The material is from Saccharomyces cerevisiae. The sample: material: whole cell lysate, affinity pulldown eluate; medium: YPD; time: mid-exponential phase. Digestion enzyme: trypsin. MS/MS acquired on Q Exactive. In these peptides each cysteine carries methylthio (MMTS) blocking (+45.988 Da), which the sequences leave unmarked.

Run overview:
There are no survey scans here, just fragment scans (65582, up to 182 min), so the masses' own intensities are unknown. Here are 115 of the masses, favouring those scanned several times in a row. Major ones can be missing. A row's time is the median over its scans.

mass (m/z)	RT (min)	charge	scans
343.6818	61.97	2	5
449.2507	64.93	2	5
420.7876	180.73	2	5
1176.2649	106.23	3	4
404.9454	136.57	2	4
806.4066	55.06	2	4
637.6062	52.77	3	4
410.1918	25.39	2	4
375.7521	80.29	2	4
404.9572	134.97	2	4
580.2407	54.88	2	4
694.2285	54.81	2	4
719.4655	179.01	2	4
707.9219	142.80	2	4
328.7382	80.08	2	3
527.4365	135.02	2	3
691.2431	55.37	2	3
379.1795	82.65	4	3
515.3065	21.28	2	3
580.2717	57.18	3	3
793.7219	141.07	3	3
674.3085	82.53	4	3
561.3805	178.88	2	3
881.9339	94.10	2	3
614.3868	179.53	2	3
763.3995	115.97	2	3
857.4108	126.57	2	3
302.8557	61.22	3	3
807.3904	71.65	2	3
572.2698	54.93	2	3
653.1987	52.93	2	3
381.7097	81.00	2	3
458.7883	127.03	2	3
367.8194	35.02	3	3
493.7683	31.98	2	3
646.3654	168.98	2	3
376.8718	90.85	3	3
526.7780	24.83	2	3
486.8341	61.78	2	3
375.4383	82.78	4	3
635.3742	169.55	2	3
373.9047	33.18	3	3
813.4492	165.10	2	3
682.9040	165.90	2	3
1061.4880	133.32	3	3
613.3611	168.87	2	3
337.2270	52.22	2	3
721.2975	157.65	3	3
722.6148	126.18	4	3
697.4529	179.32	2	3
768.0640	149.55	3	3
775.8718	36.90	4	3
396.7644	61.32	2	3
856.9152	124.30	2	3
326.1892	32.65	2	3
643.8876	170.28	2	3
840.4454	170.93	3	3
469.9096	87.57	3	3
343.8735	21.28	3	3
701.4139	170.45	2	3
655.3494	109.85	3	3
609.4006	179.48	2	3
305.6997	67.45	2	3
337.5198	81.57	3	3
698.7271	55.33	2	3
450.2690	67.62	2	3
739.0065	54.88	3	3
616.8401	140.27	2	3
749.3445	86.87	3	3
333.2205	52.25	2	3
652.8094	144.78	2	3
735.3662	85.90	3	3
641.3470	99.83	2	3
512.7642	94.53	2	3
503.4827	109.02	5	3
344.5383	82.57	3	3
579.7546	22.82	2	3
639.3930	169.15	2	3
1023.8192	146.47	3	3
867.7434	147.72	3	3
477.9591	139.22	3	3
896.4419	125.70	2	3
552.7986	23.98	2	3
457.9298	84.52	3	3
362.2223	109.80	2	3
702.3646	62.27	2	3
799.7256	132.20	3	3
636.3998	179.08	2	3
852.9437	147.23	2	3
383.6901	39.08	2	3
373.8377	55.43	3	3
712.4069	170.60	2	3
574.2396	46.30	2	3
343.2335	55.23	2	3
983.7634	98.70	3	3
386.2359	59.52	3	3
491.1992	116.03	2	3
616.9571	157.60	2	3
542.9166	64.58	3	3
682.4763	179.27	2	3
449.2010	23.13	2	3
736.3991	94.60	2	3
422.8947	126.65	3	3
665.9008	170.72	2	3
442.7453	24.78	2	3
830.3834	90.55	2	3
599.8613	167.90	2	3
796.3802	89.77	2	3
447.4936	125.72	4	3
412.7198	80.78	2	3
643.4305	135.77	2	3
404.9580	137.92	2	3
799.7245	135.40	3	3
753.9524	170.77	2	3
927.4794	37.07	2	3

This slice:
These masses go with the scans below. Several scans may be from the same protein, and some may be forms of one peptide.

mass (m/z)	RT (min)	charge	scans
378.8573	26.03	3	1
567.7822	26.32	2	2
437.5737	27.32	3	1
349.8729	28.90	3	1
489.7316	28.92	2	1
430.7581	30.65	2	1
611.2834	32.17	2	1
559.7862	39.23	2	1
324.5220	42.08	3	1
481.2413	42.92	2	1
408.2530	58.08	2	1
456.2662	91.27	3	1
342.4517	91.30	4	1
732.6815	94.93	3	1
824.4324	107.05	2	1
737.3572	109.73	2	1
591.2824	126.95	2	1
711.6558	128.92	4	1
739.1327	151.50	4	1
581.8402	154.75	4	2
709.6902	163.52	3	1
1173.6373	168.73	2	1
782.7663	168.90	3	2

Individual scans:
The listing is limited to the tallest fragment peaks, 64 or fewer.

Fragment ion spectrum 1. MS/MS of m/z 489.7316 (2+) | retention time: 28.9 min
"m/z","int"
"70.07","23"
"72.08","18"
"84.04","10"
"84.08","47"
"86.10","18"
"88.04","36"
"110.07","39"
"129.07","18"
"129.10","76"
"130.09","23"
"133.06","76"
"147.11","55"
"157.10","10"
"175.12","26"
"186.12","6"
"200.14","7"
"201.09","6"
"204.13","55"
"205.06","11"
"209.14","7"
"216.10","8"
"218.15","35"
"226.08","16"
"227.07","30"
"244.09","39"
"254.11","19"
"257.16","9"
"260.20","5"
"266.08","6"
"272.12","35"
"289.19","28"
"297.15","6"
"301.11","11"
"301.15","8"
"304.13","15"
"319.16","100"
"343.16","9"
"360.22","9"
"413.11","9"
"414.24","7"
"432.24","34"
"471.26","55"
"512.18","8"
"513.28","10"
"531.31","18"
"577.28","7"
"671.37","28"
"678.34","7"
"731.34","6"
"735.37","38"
Peptide: DQGM[Oxidation]VIN[Deamidated]GK
How sure: 99%
Lower-ranked matches: -
From: Protein transport protein SEC61 (SEC61, P32915)
Annotation: 147.11 -> y1+ | 204.13 -> y2+ | 319.16 -> y3+ | 432.24 -> y4+ | 531.31 -> y5+ | 678.34 -> y6+ | 735.37 -> y7+ | 244.09 -> b2+ | 301.11 -> b3+ | 129.10 -> y1-H2O+ | 130.09 -> y1-NH3+ | 186.12 -> y2-H2O+ | 301.15 -> y3-H2O+ | 414.24 -> y4-H2O+ | 671.37 -> y7-CH4SO+ | 226.08 -> b2-H2O+ | 227.07 -> b2-NH3+ | 88.04 -> a1+ | 216.10 -> a2+ | 205.06 -> internal GM[Oxidation] | 304.13 -> internal GM[Oxidation]V | 72.08 -> Imm-V | 84.04 -> Imm-Q-NH3 | 84.08 -> Imm-K-NH3 | 86.10 -> Imm-L/I

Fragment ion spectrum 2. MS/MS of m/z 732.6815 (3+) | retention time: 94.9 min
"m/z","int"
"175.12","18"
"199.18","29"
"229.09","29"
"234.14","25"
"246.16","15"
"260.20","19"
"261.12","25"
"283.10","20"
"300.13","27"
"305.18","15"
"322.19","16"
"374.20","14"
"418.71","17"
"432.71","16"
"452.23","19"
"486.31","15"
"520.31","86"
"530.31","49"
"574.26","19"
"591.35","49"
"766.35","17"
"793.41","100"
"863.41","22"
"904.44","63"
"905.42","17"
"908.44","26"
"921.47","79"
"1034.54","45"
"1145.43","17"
Peptide: NNAQFENSEQIQSDAPYLK
How sure: 90%
Lower-ranked matches: -
From: Uncharacterized protein YGL082W (YGL082W, P53155)
Annotation: 260.20 -> y2+ | 520.31 -> y4+ | 591.35 -> y5+ | 793.41 -> y7+ | 921.47 -> y8+ | 1034.54 -> y9+ | 229.09 -> b2+ | 300.13 -> b3+ | 904.44 -> y8-NH3+ | 452.23 -> y8-H2O++ | 283.10 -> b3-NH3+ | 1145.43 -> b10-NH3+ | 261.12 -> internal PY | 374.20 -> internal PYL

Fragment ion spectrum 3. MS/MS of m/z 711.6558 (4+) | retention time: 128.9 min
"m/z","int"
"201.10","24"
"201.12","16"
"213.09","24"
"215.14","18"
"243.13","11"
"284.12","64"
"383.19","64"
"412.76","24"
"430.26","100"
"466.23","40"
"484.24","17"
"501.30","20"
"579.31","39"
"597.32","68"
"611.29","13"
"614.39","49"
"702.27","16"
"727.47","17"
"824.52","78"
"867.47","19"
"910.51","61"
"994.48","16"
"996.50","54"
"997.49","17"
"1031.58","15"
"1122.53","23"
Peptide: no reliable match

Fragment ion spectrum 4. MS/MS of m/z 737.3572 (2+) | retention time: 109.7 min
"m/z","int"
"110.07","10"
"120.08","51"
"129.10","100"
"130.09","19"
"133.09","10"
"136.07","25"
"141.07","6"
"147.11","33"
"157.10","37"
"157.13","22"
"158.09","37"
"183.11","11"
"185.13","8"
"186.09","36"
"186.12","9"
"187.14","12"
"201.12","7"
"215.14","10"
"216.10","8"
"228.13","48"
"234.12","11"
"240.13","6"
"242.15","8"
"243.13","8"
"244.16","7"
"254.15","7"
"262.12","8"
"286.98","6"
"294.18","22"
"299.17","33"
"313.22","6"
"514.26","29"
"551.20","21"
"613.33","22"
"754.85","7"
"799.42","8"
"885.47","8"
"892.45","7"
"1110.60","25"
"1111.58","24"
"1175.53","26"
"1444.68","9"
Peptide: NALDNM[Oxidation]SVVGYFK
How sure: 99%
Lower-ranked matches: -
From: Replication factor C subunit 1 (RFC1, P38630)
Annotation: 147.11 -> y1+ | 294.18 -> y2+ | 514.26 -> y4+ | 613.33 -> y5+ | 1175.53 -> y10+ | 186.09 -> b2+ | 299.17 -> b3+ | 129.10 -> y1-H2O+ | 130.09 -> y1-NH3+ | 158.09 -> a2+ | 157.10 -> internal VG | 157.13 -> internal AL-CO | 185.13 -> internal AL | 120.08 -> Imm-F | 136.07 -> Imm-Y

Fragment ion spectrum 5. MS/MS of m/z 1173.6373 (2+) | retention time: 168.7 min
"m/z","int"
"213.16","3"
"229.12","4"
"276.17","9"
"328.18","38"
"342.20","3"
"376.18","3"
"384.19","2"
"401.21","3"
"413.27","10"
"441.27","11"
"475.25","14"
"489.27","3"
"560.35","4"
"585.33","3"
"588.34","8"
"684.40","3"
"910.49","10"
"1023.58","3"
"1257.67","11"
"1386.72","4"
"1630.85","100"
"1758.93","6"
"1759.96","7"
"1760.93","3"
Peptide: VLDLFKPFESFLPEVIAPER
How sure: 99%
Lower-ranked matches: -
From: Protein transport protein SEC61 (SEC61, P32915)
Annotation: 401.21 -> y3+ | 585.33 -> y5+ | 684.40 -> y6+ | 910.49 -> y8+ | 1023.58 -> y9+ | 1257.67 -> y11+ | 1386.72 -> y12+ | 1630.85 -> y14+ | 1758.93 -> y15+ | 213.16 -> b2+ | 328.18 -> b3+ | 441.27 -> b4+ | 588.34 -> b5+ | 384.19 -> y3-NH3+ | 413.27 -> a4+ | 229.12 -> internal LD | 276.17 -> internal FK | 342.20 -> internal LDL | 376.18 -> internal DLF | 489.27 -> internal LDLF

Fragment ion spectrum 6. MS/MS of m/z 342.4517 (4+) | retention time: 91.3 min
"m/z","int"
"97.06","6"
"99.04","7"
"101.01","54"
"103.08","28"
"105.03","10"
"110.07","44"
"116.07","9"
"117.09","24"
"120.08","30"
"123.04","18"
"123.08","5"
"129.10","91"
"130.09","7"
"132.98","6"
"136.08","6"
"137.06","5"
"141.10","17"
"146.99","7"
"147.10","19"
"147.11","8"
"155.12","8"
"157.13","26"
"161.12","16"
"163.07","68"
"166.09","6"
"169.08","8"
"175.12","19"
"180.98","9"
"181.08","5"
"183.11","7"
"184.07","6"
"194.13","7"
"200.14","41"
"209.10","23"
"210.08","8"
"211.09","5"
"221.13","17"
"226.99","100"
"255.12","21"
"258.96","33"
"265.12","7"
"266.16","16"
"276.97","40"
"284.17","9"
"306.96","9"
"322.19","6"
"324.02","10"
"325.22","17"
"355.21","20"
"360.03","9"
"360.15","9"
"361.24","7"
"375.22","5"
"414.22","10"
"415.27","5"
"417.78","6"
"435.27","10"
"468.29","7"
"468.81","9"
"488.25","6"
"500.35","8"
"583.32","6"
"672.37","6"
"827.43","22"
Peptide: NIALKPFDIAHK
How sure: 99%
Lower-ranked matches: -
From: Replication factor C subunit 1 (RFC1, P38630)
Annotation: 147.11 -> y1+ | 284.17 -> y2+ | 355.21 -> y3+ | 468.29 -> y4+ | 583.32 -> y5+ | 827.43 -> y7+ | 414.22 -> y7++ | 129.10 -> y1-H2O+ | 130.09 -> y1-NH3+ | 266.16 -> y2-H2O+ | 200.14 -> a2+ | 110.07 -> Imm-H | 120.08 -> Imm-F

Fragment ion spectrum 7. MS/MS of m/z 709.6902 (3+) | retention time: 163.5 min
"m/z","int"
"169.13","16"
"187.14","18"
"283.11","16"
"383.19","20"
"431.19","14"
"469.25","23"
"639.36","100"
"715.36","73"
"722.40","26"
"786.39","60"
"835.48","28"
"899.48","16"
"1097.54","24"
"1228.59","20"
Peptide: KSPSSVEPVADMLM[Oxidation]GLFFR
How sure: 90%
Lower-ranked matches: -
From: Importin subunit beta-1 (KAP95, Q06142)
Annotation: 469.25 -> y3+ | 639.36 -> y5+ | 786.39 -> y6+ | 899.48 -> y7+ | 715.36 -> b7+ | 1097.54 -> b11+ | 1228.59 -> b12+ | 722.40 -> y6-CH4SO+ | 835.48 -> y7-CH4SO+ | 383.19 -> b4-NH3+

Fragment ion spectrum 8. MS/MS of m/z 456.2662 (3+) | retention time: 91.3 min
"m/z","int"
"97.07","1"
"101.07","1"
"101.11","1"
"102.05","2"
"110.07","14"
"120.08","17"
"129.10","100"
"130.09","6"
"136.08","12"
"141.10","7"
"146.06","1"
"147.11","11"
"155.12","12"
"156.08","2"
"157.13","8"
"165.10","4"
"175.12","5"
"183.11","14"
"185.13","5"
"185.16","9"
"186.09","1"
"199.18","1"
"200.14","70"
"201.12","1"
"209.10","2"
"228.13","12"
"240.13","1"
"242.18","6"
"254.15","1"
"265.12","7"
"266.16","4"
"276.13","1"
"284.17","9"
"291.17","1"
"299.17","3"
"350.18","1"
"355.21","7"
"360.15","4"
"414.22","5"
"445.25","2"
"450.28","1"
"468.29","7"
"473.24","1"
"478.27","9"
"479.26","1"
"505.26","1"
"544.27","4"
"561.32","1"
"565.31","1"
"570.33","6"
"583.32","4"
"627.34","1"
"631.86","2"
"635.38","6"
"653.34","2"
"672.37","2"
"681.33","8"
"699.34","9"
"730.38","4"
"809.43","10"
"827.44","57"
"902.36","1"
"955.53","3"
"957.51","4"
Same neutral mass as scan 6, at another charge and at about the same time. Recurring here: scan 6's y1+, y2+, y3+, y4+, y5+, y7+ and y7++.
Peptide: NIALKPFDIAHK
How sure: 99%
Lower-ranked matches: -
From: Replication factor C subunit 1 (RFC1, P38630)
Annotation: 147.11 -> y1+ | 284.17 -> y2+ | 355.21 -> y3+ | 468.29 -> y4+ | 583.32 -> y5+ | 730.38 -> y6+ | 827.44 -> y7+ | 414.22 -> y7++ | 955.53 -> y8+ | 478.27 -> y8++ | 570.33 -> y10++ | 228.13 -> b2+ | 299.17 -> b3+ | 129.10 -> y1-H2O+ | 130.09 -> y1-NH3+ | 266.16 -> y2-H2O+ | 450.28 -> y4-H2O+ | 565.31 -> y5-H2O+ | 809.43 -> y7-H2O+ | 561.32 -> y10-H2O++ | 200.14 -> a2+ | 157.13 -> internal IA-CO | 185.13 -> internal IA | 209.10 -> internal AH | 242.18 -> internal LK | 360.15 -> internal PFD | 473.24 -> internal PFDI | 544.27 -> internal PFDIA | 681.33 -> internal PFDIAH | 101.11 -> Imm-K | 110.07 -> Imm-H | 120.08 -> Imm-F

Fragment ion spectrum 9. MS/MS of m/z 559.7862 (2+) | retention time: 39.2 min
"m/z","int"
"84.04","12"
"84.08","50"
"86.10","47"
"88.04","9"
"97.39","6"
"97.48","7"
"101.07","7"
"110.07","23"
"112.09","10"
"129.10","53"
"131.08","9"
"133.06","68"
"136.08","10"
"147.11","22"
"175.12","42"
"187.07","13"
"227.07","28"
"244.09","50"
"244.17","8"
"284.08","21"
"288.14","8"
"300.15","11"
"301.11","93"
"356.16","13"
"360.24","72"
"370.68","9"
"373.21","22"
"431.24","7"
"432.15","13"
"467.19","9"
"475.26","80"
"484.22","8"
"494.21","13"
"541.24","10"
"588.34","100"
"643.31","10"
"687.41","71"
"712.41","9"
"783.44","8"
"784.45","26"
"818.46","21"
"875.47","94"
Compared with scan 1, the neutral mass is about 140.11 Da heavier. Shared peaks include that scan's b2+ and b3+. Moved by the same mass: that scan's y6+ to 818.46 (y7+ here), y7+ to 875.47 (y8+ here).
Peptide: DQGMVIN[Deamidated]GKR
How sure: 99%
Lower-ranked matches: -
From: Protein transport protein SEC61 (SEC61, P32915)
Annotation: 175.12 -> y1+ | 360.24 -> y3+ | 475.26 -> y4+ | 588.34 -> y5+ | 687.41 -> y6+ | 818.46 -> y7+ | 875.47 -> y8+ | 244.09 -> b2+ | 301.11 -> b3+ | 432.15 -> b4+ | 227.07 -> b2-NH3+ | 284.08 -> b3-NH3+ | 88.04 -> a1+ | 288.14 -> internal GMV | 84.04 -> Imm-Q-NH3 | 84.08 -> Imm-K-NH3 | 86.10 -> Imm-L/I | 101.07 -> Imm-Q | 112.09 -> Imm-R-NH3

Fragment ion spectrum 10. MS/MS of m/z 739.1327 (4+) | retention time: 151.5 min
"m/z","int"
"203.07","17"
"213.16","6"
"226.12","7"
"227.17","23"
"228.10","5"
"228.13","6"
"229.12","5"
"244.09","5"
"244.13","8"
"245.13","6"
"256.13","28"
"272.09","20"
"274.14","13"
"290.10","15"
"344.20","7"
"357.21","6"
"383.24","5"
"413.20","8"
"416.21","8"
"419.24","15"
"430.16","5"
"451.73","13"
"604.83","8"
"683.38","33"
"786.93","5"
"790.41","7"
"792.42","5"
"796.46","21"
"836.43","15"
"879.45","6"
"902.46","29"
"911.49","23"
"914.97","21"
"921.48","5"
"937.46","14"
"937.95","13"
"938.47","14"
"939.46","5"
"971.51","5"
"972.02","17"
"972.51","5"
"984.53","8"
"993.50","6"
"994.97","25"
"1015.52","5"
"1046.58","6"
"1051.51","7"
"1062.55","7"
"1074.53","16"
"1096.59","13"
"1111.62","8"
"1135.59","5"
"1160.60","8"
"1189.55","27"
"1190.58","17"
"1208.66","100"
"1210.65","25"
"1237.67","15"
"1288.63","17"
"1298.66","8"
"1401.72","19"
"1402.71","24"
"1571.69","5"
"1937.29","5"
Peptide: SSDSASNITAQDVLDKIPSLDLSNVHVK
How sure: 90%
Lower-ranked matches: -
From: Replication factor C subunit 1 (RFC1, P38630)
Annotation: 383.24 -> y3+ | 683.38 -> y6+ | 796.46 -> y7+ | 911.49 -> y8+ | 1111.62 -> y10+ | 1208.66 -> y11+ | 604.83 -> y11++ | 1096.59 -> y20++ | 290.10 -> b3+ | 272.09 -> b3-H2O+ | 430.16 -> b5-H2O+ | 357.21 -> internal LDK | 413.20 -> internal PSLD | 416.21 -> internal SNIT

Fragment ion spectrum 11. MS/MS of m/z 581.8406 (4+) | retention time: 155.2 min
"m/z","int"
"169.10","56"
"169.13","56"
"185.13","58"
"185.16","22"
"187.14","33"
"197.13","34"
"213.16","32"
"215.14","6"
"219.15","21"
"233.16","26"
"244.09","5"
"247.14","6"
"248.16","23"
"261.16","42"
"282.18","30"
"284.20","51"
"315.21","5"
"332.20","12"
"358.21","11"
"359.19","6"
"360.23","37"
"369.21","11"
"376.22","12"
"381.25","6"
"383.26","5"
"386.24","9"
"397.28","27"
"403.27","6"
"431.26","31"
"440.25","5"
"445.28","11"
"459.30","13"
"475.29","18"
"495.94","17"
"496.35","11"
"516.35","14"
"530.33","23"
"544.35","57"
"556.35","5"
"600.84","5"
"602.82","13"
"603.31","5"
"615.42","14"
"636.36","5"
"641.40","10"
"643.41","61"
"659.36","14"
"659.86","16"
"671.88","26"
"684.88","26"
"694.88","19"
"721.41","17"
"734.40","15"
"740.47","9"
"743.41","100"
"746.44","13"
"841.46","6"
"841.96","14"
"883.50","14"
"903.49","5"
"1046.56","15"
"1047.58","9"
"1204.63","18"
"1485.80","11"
Peptide: unassigned

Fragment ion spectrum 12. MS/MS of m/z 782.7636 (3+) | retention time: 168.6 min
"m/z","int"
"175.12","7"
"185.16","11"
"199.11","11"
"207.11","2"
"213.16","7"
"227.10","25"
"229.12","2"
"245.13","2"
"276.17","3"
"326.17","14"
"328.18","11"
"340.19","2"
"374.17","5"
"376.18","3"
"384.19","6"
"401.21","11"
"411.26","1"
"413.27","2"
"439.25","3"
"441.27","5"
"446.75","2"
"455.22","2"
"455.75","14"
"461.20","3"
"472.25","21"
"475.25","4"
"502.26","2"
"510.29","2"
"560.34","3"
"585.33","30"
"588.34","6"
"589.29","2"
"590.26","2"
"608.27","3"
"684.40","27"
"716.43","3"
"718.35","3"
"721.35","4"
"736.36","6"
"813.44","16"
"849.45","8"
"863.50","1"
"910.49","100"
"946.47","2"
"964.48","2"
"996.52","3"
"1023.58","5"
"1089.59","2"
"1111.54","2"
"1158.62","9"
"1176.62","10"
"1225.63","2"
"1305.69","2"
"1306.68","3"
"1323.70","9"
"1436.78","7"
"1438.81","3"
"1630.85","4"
The same neutral mass as scan 5, in a different charge state and at about the same time. The peaks in common include that scan's b4+, b5+, y3+, y5+, y6+, y8+, y9+ and y14+.
Peptide: VLDLFKPFESFLPEVIAPER
How sure: 99%
Lower-ranked matches: -
From: Protein transport protein SEC61 (SEC61, P32915)
Annotation: 175.12 -> y1+ | 401.21 -> y3+ | 472.25 -> y4+ | 585.33 -> y5+ | 684.40 -> y6+ | 813.44 -> y7+ | 910.49 -> y8+ | 455.75 -> y8++ | 1023.58 -> y9+ | 1630.85 -> y14+ | 213.16 -> b2+ | 328.18 -> b3+ | 441.27 -> b4+ | 588.34 -> b5+ | 716.43 -> b6+ | 1089.59 -> b9+ | 1176.62 -> b10+ | 1323.70 -> b11+ | 1436.78 -> b12+ | 384.19 -> y3-NH3+ | 455.22 -> y4-NH3+ | 446.75 -> y8-H2O++ | 1158.62 -> b10-H2O+ | 1305.69 -> b11-H2O+ | 185.16 -> a2+ | 413.27 -> a4+ | 560.34 -> a5+ | 199.11 -> internal PE-CO | 227.10 -> internal PE | 229.12 -> internal LD | 245.13 -> internal PF | 276.17 -> internal FK | 326.17 -> internal PEV | 340.19 -> internal LPE | 374.17 -> internal PFE | 376.18 -> internal DLF | 439.25 -> internal LPEV | 461.20 -> internal PFES | 502.26 -> internal KPFE | 510.29 -> internal PEVIA | 608.27 -> internal PFESF | 721.35 -> internal PFESFL | 1306.68 -> b11-H2O+ isotope

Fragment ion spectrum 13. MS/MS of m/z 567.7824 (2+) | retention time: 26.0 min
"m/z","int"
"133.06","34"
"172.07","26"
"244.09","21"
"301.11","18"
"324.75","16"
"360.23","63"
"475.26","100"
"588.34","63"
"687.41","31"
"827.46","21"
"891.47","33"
Against scan 9, this peptide measures about 15.99 Da heavier. The peaks in common include that scan's b2+, b3+, y3+, y4+, y5+ and y6+. Shifted by that mass: that scan's y8+ to 891.47.
Peptide: DQGM[Oxidation]VIN[Deamidated]GKR
How sure: 99%
Lower-ranked matches: -
From: Protein transport protein SEC61 (SEC61, P32915)
Annotation: 360.23 -> y3+ | 475.26 -> y4+ | 588.34 -> y5+ | 687.41 -> y6+ | 891.47 -> y8+ | 244.09 -> b2+ | 301.11 -> b3+

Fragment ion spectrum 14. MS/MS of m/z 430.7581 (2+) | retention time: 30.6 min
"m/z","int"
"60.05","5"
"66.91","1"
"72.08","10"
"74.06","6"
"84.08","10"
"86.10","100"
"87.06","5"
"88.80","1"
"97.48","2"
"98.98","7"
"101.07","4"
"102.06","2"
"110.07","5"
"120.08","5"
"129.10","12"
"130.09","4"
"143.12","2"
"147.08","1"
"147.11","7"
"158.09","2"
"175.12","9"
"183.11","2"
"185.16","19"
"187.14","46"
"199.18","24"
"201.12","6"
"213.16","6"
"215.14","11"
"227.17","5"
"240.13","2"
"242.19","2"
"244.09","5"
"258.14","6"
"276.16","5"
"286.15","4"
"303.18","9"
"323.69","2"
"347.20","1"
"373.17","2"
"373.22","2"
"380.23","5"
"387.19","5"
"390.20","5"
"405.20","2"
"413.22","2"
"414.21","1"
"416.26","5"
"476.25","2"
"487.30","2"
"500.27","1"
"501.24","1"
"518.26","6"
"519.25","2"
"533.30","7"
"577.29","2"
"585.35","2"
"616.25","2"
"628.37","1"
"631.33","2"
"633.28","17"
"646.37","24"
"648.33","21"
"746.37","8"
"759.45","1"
Peptide: TLLKEEK
How sure: 99%
Lower-ranked matches: -
From: Protein transport protein SEC13 (SEC13, Q04491)
Annotation: 147.11 -> y1+ | 276.16 -> y2+ | 405.20 -> y3+ | 533.30 -> y4+ | 646.37 -> y5+ | 323.69 -> y5++ | 759.45 -> y6+ | 380.23 -> y6++ | 215.14 -> b2+ | 129.10 -> y1-H2O+ | 130.09 -> y1-NH3+ | 258.14 -> y2-H2O+ | 387.19 -> y3-H2O+ | 628.37 -> y5-H2O+ | 74.06 -> a1+ | 187.14 -> a2+ | 199.18 -> internal LL-CO | 227.17 -> internal LL | 242.19 -> internal LK | 500.27 -> internal LKEE | 84.08 -> Imm-K-NH3 | 86.10 -> Imm-L/I | 102.06 -> Imm-E

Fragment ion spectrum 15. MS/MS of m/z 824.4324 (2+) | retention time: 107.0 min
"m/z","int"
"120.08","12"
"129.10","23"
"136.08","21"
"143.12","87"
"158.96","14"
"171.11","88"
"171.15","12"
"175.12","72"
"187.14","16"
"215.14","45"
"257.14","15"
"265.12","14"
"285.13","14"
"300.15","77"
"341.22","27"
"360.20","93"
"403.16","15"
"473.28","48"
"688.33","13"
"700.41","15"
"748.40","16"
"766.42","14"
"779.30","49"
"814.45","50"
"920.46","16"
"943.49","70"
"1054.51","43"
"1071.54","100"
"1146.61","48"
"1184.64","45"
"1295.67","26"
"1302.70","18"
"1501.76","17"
Peptide: GIEYLQENNIIGQR isolated at M+1
How sure: 99%
Lower-ranked matches: -
From: Uncharacterized protein YDR239C (YDR239C, Q03780)
Annotation: 175.12 -> y1+ | 360.20 -> y3+ | 473.28 -> y4+ | 700.41 -> y6+ | 814.45 -> y7+ | 943.49 -> y8+ | 1071.54 -> y9+ | 1184.64 -> y10+ | 171.11 -> b2+ | 300.15 -> b3+ | 1054.51 -> y9-NH3+ | 143.12 -> a2+ | 341.22 -> internal NII | 136.08 -> Imm-Y

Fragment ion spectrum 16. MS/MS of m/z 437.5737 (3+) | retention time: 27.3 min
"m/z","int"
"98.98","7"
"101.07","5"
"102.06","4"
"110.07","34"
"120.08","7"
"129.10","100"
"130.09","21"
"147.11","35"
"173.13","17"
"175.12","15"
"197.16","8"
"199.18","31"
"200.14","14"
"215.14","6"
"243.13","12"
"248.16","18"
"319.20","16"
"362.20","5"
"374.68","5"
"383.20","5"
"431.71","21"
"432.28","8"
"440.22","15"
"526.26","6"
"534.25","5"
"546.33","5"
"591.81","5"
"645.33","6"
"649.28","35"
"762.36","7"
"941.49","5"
Peptide: KLEEQHNIATK
How sure: 99%
Lower-ranked matches: -
From: Replication factor C subunit 1 (RFC1, P38630)
Annotation: 147.11 -> y1+ | 248.16 -> y2+ | 319.20 -> y3+ | 432.28 -> y4+ | 546.33 -> y5+ | 591.81 -> y10++ | 383.20 -> b6++ | 440.22 -> b7++ | 129.10 -> y1-H2O+ | 130.09 -> y1-NH3+ | 526.26 -> y9-H2O++ | 374.68 -> b6-NH3++ | 431.71 -> b7-NH3++ | 215.14 -> internal LE-CO | 243.13 -> internal LE | 101.07 -> Imm-Q | 102.06 -> Imm-E | 110.07 -> Imm-H

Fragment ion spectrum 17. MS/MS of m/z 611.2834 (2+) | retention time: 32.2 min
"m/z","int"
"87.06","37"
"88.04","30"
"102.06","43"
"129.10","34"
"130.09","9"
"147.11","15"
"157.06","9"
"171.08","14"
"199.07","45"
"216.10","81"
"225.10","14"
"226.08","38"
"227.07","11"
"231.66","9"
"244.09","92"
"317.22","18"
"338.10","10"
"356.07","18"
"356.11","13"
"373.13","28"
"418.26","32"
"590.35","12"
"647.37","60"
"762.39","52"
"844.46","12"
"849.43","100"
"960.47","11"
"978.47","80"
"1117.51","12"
Peptide: NEESDGTATGLK
How sure: 99%
Lower-ranked matches: -
From: Uncharacterized protein YDR239C (YDR239C, Q03780)
Annotation: 147.11 -> y1+ | 317.22 -> y3+ | 418.26 -> y4+ | 590.35 -> y6+ | 647.37 -> y7+ | 762.39 -> y8+ | 849.43 -> y9+ | 978.47 -> y10+ | 244.09 -> b2+ | 373.13 -> b3+ | 129.10 -> y1-H2O+ | 130.09 -> y1-NH3+ | 960.47 -> y10-H2O+ | 226.08 -> b2-H2O+ | 227.07 -> b2-NH3+ | 356.11 -> b3-NH3+ | 87.06 -> a1+ | 216.10 -> a2+ | 88.04 -> Imm-D | 102.06 -> Imm-E

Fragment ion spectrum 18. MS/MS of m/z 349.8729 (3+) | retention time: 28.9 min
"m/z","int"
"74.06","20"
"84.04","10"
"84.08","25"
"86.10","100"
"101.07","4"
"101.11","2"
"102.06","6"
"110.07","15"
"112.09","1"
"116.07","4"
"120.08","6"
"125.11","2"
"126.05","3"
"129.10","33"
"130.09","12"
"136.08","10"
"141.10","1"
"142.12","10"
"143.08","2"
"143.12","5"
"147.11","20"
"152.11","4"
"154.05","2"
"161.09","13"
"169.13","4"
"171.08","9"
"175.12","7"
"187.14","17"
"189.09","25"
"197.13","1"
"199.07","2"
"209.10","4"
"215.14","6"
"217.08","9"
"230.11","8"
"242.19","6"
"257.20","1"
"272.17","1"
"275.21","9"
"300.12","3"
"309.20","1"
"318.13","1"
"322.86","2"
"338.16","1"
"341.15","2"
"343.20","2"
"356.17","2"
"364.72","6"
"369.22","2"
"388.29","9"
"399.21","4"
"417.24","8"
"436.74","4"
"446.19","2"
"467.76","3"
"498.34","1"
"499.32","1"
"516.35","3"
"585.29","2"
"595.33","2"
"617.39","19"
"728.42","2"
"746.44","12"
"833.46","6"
Peptide: LTSETQLKK
How sure: 99%
Lower-ranked matches: -
From: Importin subunit beta-1 (KAP95, Q06142)
Annotation: 147.11 -> y1+ | 74.06 -> y1++ | 275.21 -> y2+ | 388.29 -> y3+ | 516.35 -> y4+ | 617.39 -> y5+ | 309.20 -> y5++ | 746.44 -> y6+ | 833.46 -> y7+ | 417.24 -> y7++ | 467.76 -> y8++ | 215.14 -> b2+ | 129.10 -> y1-H2O+ | 130.09 -> y1-NH3+ | 257.20 -> y2-H2O+ | 498.34 -> y4-H2O+ | 499.32 -> y4-NH3+ | 728.42 -> y6-H2O+ | 364.72 -> y6-H2O++ | 197.13 -> b2-H2O+ | 187.14 -> a2+ | 161.09 -> internal TS-CO | 171.08 -> internal TS-H2O | 189.09 -> internal TS | 199.07 -> internal SE-H2O | 217.08 -> internal SE | 230.11 -> internal TQ | 242.19 -> internal LK | 300.12 -> internal TSE-H2O | 318.13 -> internal TSE | 343.20 -> internal TQL | 446.19 -> internal SETQ | 84.04 -> Imm-E-H2O | 84.08 -> Imm-K-NH3 | 86.10 -> Imm-L/I | 101.07 -> Imm-Q | 101.11 -> Imm-K | 102.06 -> Imm-E

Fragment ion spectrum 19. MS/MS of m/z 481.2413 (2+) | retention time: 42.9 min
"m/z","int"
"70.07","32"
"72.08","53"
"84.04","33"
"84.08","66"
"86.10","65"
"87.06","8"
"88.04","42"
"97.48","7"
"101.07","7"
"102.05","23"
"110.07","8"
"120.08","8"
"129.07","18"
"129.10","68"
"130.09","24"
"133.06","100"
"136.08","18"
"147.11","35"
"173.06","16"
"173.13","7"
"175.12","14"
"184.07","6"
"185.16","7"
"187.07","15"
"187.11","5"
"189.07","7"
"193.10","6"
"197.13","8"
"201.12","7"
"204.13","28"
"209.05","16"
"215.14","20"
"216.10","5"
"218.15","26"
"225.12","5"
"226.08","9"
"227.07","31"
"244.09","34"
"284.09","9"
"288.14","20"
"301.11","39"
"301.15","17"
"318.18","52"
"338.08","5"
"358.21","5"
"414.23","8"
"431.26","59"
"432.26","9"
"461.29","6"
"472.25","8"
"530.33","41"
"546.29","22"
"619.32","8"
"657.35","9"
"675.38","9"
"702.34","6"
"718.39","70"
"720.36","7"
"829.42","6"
Relative to scan 1, the neutral mass is about 16.98 Da lighter. The peaks in common include that scan's b2+, b3+, y1+ and y2+. Shifted by that mass: scan 1's y7+ to 718.39.
Peptide: DQGMVINGK
How sure: 99%
Lower-ranked matches: -
From: Protein transport protein SEC61 (SEC61, P32915)
Annotation: 147.11 -> y1+ | 204.13 -> y2+ | 318.18 -> y3+ | 431.26 -> y4+ | 530.33 -> y5+ | 718.39 -> y7+ | 244.09 -> b2+ | 301.11 -> b3+ | 129.10 -> y1-H2O+ | 130.09 -> y1-NH3+ | 187.11 -> y2-NH3+ | 301.15 -> y3-NH3+ | 414.23 -> y4-NH3+ | 829.42 -> y8-NH3+ | 226.08 -> b2-H2O+ | 227.07 -> b2-NH3+ | 284.09 -> b3-NH3+ | 88.04 -> a1+ | 216.10 -> a2+ | 189.07 -> internal GM | 288.14 -> internal GMV | 72.08 -> Imm-V | 84.04 -> Imm-Q-NH3 | 84.08 -> Imm-K-NH3 | 86.10 -> Imm-L/I | 87.06 -> Imm-N | 101.07 -> Imm-Q

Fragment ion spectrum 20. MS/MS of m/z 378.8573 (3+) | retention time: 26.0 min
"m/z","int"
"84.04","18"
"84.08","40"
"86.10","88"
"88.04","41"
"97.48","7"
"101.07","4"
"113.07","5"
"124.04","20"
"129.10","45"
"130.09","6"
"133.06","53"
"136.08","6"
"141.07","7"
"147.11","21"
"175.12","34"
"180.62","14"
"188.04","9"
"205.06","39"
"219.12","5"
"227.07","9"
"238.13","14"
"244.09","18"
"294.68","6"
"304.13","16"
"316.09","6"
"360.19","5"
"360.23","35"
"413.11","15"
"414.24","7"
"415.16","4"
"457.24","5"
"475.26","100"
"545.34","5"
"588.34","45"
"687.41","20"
Same neutral mass as scan 13, in a different charge state and at about the same time. Shared peaks include that scan's b2+, y3+, y4+, y5+ and y6+.
Peptide: DQGM[Oxidation]VIN[Deamidated]GKR
How sure: 99%
Lower-ranked matches: -
From: Protein transport protein SEC61 (SEC61, P32915)
Annotation: 175.12 -> y1+ | 360.23 -> y3+ | 180.62 -> y3++ | 475.26 -> y4+ | 238.13 -> y4++ | 588.34 -> y5+ | 294.68 -> y5++ | 687.41 -> y6+ | 244.09 -> b2+ | 227.07 -> b2-NH3+ | 88.04 -> a1+ | 205.06 -> internal GM[Oxidation] | 304.13 -> internal GM[Oxidation]V | 360.19 -> internal M[Oxidation]VI | 84.04 -> Imm-Q-NH3 | 84.08 -> Imm-K-NH3 | 86.10 -> Imm-L/I | 101.07 -> Imm-Q

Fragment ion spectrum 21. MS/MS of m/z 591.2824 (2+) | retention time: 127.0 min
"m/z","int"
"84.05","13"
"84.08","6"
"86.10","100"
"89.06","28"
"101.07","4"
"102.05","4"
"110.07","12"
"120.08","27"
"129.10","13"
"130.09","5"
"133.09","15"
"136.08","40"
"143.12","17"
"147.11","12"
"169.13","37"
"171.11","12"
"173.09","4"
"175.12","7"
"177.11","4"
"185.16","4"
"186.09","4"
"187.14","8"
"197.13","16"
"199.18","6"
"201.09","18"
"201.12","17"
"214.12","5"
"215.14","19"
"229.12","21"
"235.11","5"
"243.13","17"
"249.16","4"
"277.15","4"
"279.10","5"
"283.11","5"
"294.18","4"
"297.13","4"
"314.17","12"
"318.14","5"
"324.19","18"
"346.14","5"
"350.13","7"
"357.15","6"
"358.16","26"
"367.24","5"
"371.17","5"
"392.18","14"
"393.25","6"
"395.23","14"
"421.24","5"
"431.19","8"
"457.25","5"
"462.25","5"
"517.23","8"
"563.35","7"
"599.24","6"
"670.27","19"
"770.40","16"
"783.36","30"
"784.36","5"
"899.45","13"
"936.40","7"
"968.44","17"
Peptide: GGVGQLAQFCR
How sure: 98%
Lower-ranked matches: -
From: Replication factor C subunit 1 (RFC1, P38630)
Annotation: 175.12 -> y1+ | 599.24 -> y4+ | 670.27 -> y5+ | 783.36 -> y6+ | 392.18 -> y6++ | 968.44 -> y8+ | 214.12 -> b3+ | 84.05 -> Imm-Q-NH3 | 86.10 -> Imm-L/I | 101.07 -> Imm-Q | 120.08 -> Imm-F

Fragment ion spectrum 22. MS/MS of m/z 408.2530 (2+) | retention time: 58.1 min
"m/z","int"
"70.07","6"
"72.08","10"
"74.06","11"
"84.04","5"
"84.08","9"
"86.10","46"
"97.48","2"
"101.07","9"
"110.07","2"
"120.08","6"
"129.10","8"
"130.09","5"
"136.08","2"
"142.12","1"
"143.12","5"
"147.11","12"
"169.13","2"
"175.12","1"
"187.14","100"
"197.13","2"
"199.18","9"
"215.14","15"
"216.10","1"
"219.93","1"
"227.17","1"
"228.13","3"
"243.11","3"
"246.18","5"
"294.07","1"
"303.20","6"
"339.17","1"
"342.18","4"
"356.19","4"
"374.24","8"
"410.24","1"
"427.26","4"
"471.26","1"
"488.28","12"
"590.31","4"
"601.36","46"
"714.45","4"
Peptide: TLLNAGVK
How sure: 99%
Lower-ranked matches: -
From: Replication factor C subunit 1 (RFC1, P38630)
Annotation: 147.11 -> y1+ | 246.18 -> y2+ | 303.20 -> y3+ | 374.24 -> y4+ | 488.28 -> y5+ | 601.36 -> y6+ | 714.45 -> y7+ | 215.14 -> b2+ | 129.10 -> y1-H2O+ | 130.09 -> y1-NH3+ | 471.26 -> y5-NH3+ | 197.13 -> b2-H2O+ | 74.06 -> a1+ | 187.14 -> a2+ | 199.18 -> internal LL-CO | 227.17 -> internal LL | 228.13 -> internal LN | 243.11 -> internal NAG | 342.18 -> internal NAGV | 356.19 -> internal LNAG | 72.08 -> Imm-V | 84.08 -> Imm-K-NH3 | 86.10 -> Imm-L/I

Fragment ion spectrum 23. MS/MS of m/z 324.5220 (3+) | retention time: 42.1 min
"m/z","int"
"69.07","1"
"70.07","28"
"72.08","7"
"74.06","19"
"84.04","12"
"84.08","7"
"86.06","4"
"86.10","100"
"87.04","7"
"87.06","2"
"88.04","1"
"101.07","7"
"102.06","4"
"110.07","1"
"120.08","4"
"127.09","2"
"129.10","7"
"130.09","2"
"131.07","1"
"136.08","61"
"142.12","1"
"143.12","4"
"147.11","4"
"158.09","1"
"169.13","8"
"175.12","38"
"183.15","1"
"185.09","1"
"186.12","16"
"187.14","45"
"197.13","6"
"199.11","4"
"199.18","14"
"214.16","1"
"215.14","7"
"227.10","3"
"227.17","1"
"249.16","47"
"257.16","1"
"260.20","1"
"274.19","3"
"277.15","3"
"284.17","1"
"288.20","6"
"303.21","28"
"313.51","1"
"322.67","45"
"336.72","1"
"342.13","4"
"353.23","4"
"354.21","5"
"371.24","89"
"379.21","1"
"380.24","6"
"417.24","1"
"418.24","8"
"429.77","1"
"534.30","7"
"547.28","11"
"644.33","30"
Peptide: unassigned

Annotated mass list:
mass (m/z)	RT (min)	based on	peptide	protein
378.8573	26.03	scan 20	DQGM[Oxidation]VIN[Deamidated]GKR	SEC61
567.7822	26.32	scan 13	DQGM[Oxidation]VIN[Deamidated]GKR	SEC61
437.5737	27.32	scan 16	KLEEQHNIATK	RFC1
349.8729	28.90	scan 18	LTSETQLKK	KAP95
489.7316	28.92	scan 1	DQGM[Oxidation]VIN[Deamidated]GK	SEC61
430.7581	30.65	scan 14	TLLKEEK	SEC13
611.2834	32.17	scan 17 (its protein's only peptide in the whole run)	NEESDGTATGLK	YDR239C (rests on one peptide)
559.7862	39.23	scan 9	DQGMVIN[Deamidated]GKR	SEC61
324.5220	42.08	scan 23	unassigned	-
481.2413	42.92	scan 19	DQGMVINGK	SEC61
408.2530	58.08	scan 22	TLLNAGVK	RFC1
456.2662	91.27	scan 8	NIALKPFDIAHK	RFC1
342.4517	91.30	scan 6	NIALKPFDIAHK	RFC1
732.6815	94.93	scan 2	NNAQFENSEQIQSDAPYLK	YGL082W
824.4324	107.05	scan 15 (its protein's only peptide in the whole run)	GIEYLQENNIIGQR isolated at M+1	YDR239C (rests on one peptide)
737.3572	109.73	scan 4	NALDNM[Oxidation]SVVGYFK	RFC1
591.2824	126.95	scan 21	GGVGQLAQFCR	RFC1
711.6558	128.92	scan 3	unassigned	-
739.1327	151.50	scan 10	SSDSASNITAQDVLDKIPSLDLSNVHVK	RFC1
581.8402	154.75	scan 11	unassigned	-
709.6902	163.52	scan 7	KSPSSVEPVADMLM[Oxidation]GLFFR	KAP95
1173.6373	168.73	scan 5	VLDLFKPFESFLPEVIAPER	SEC61
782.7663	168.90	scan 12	VLDLFKPFESFLPEVIAPER	SEC61

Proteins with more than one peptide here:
- Scans 1, 5, 9, 12, 13, 19 and 20: 3 peptides of Protein transport protein SEC61 (SEC61, P32915). These scans cover residues 6-25 and 397-406 of its 480 residues.
- Scans 4, 6, 8, 10, 16, 21 and 22: 6 peptides of Replication factor C subunit 1 (RFC1, P38630). These scans cover residues 97-124, 249-259, 386-406, 435-445 and 546-557 of its 861 residues.
- Scans 7 and 18: 2 peptides of Importin subunit beta-1 (KAP95, Q06142). These scans cover residues 23-31 and 586-604 of its 861 residues.
- Scans 15 and 17: 2 peptides of Uncharacterized protein YDR239C (YDR239C, Q03780). These scans cover residues 116-129 and 622-633 of its 787 residues.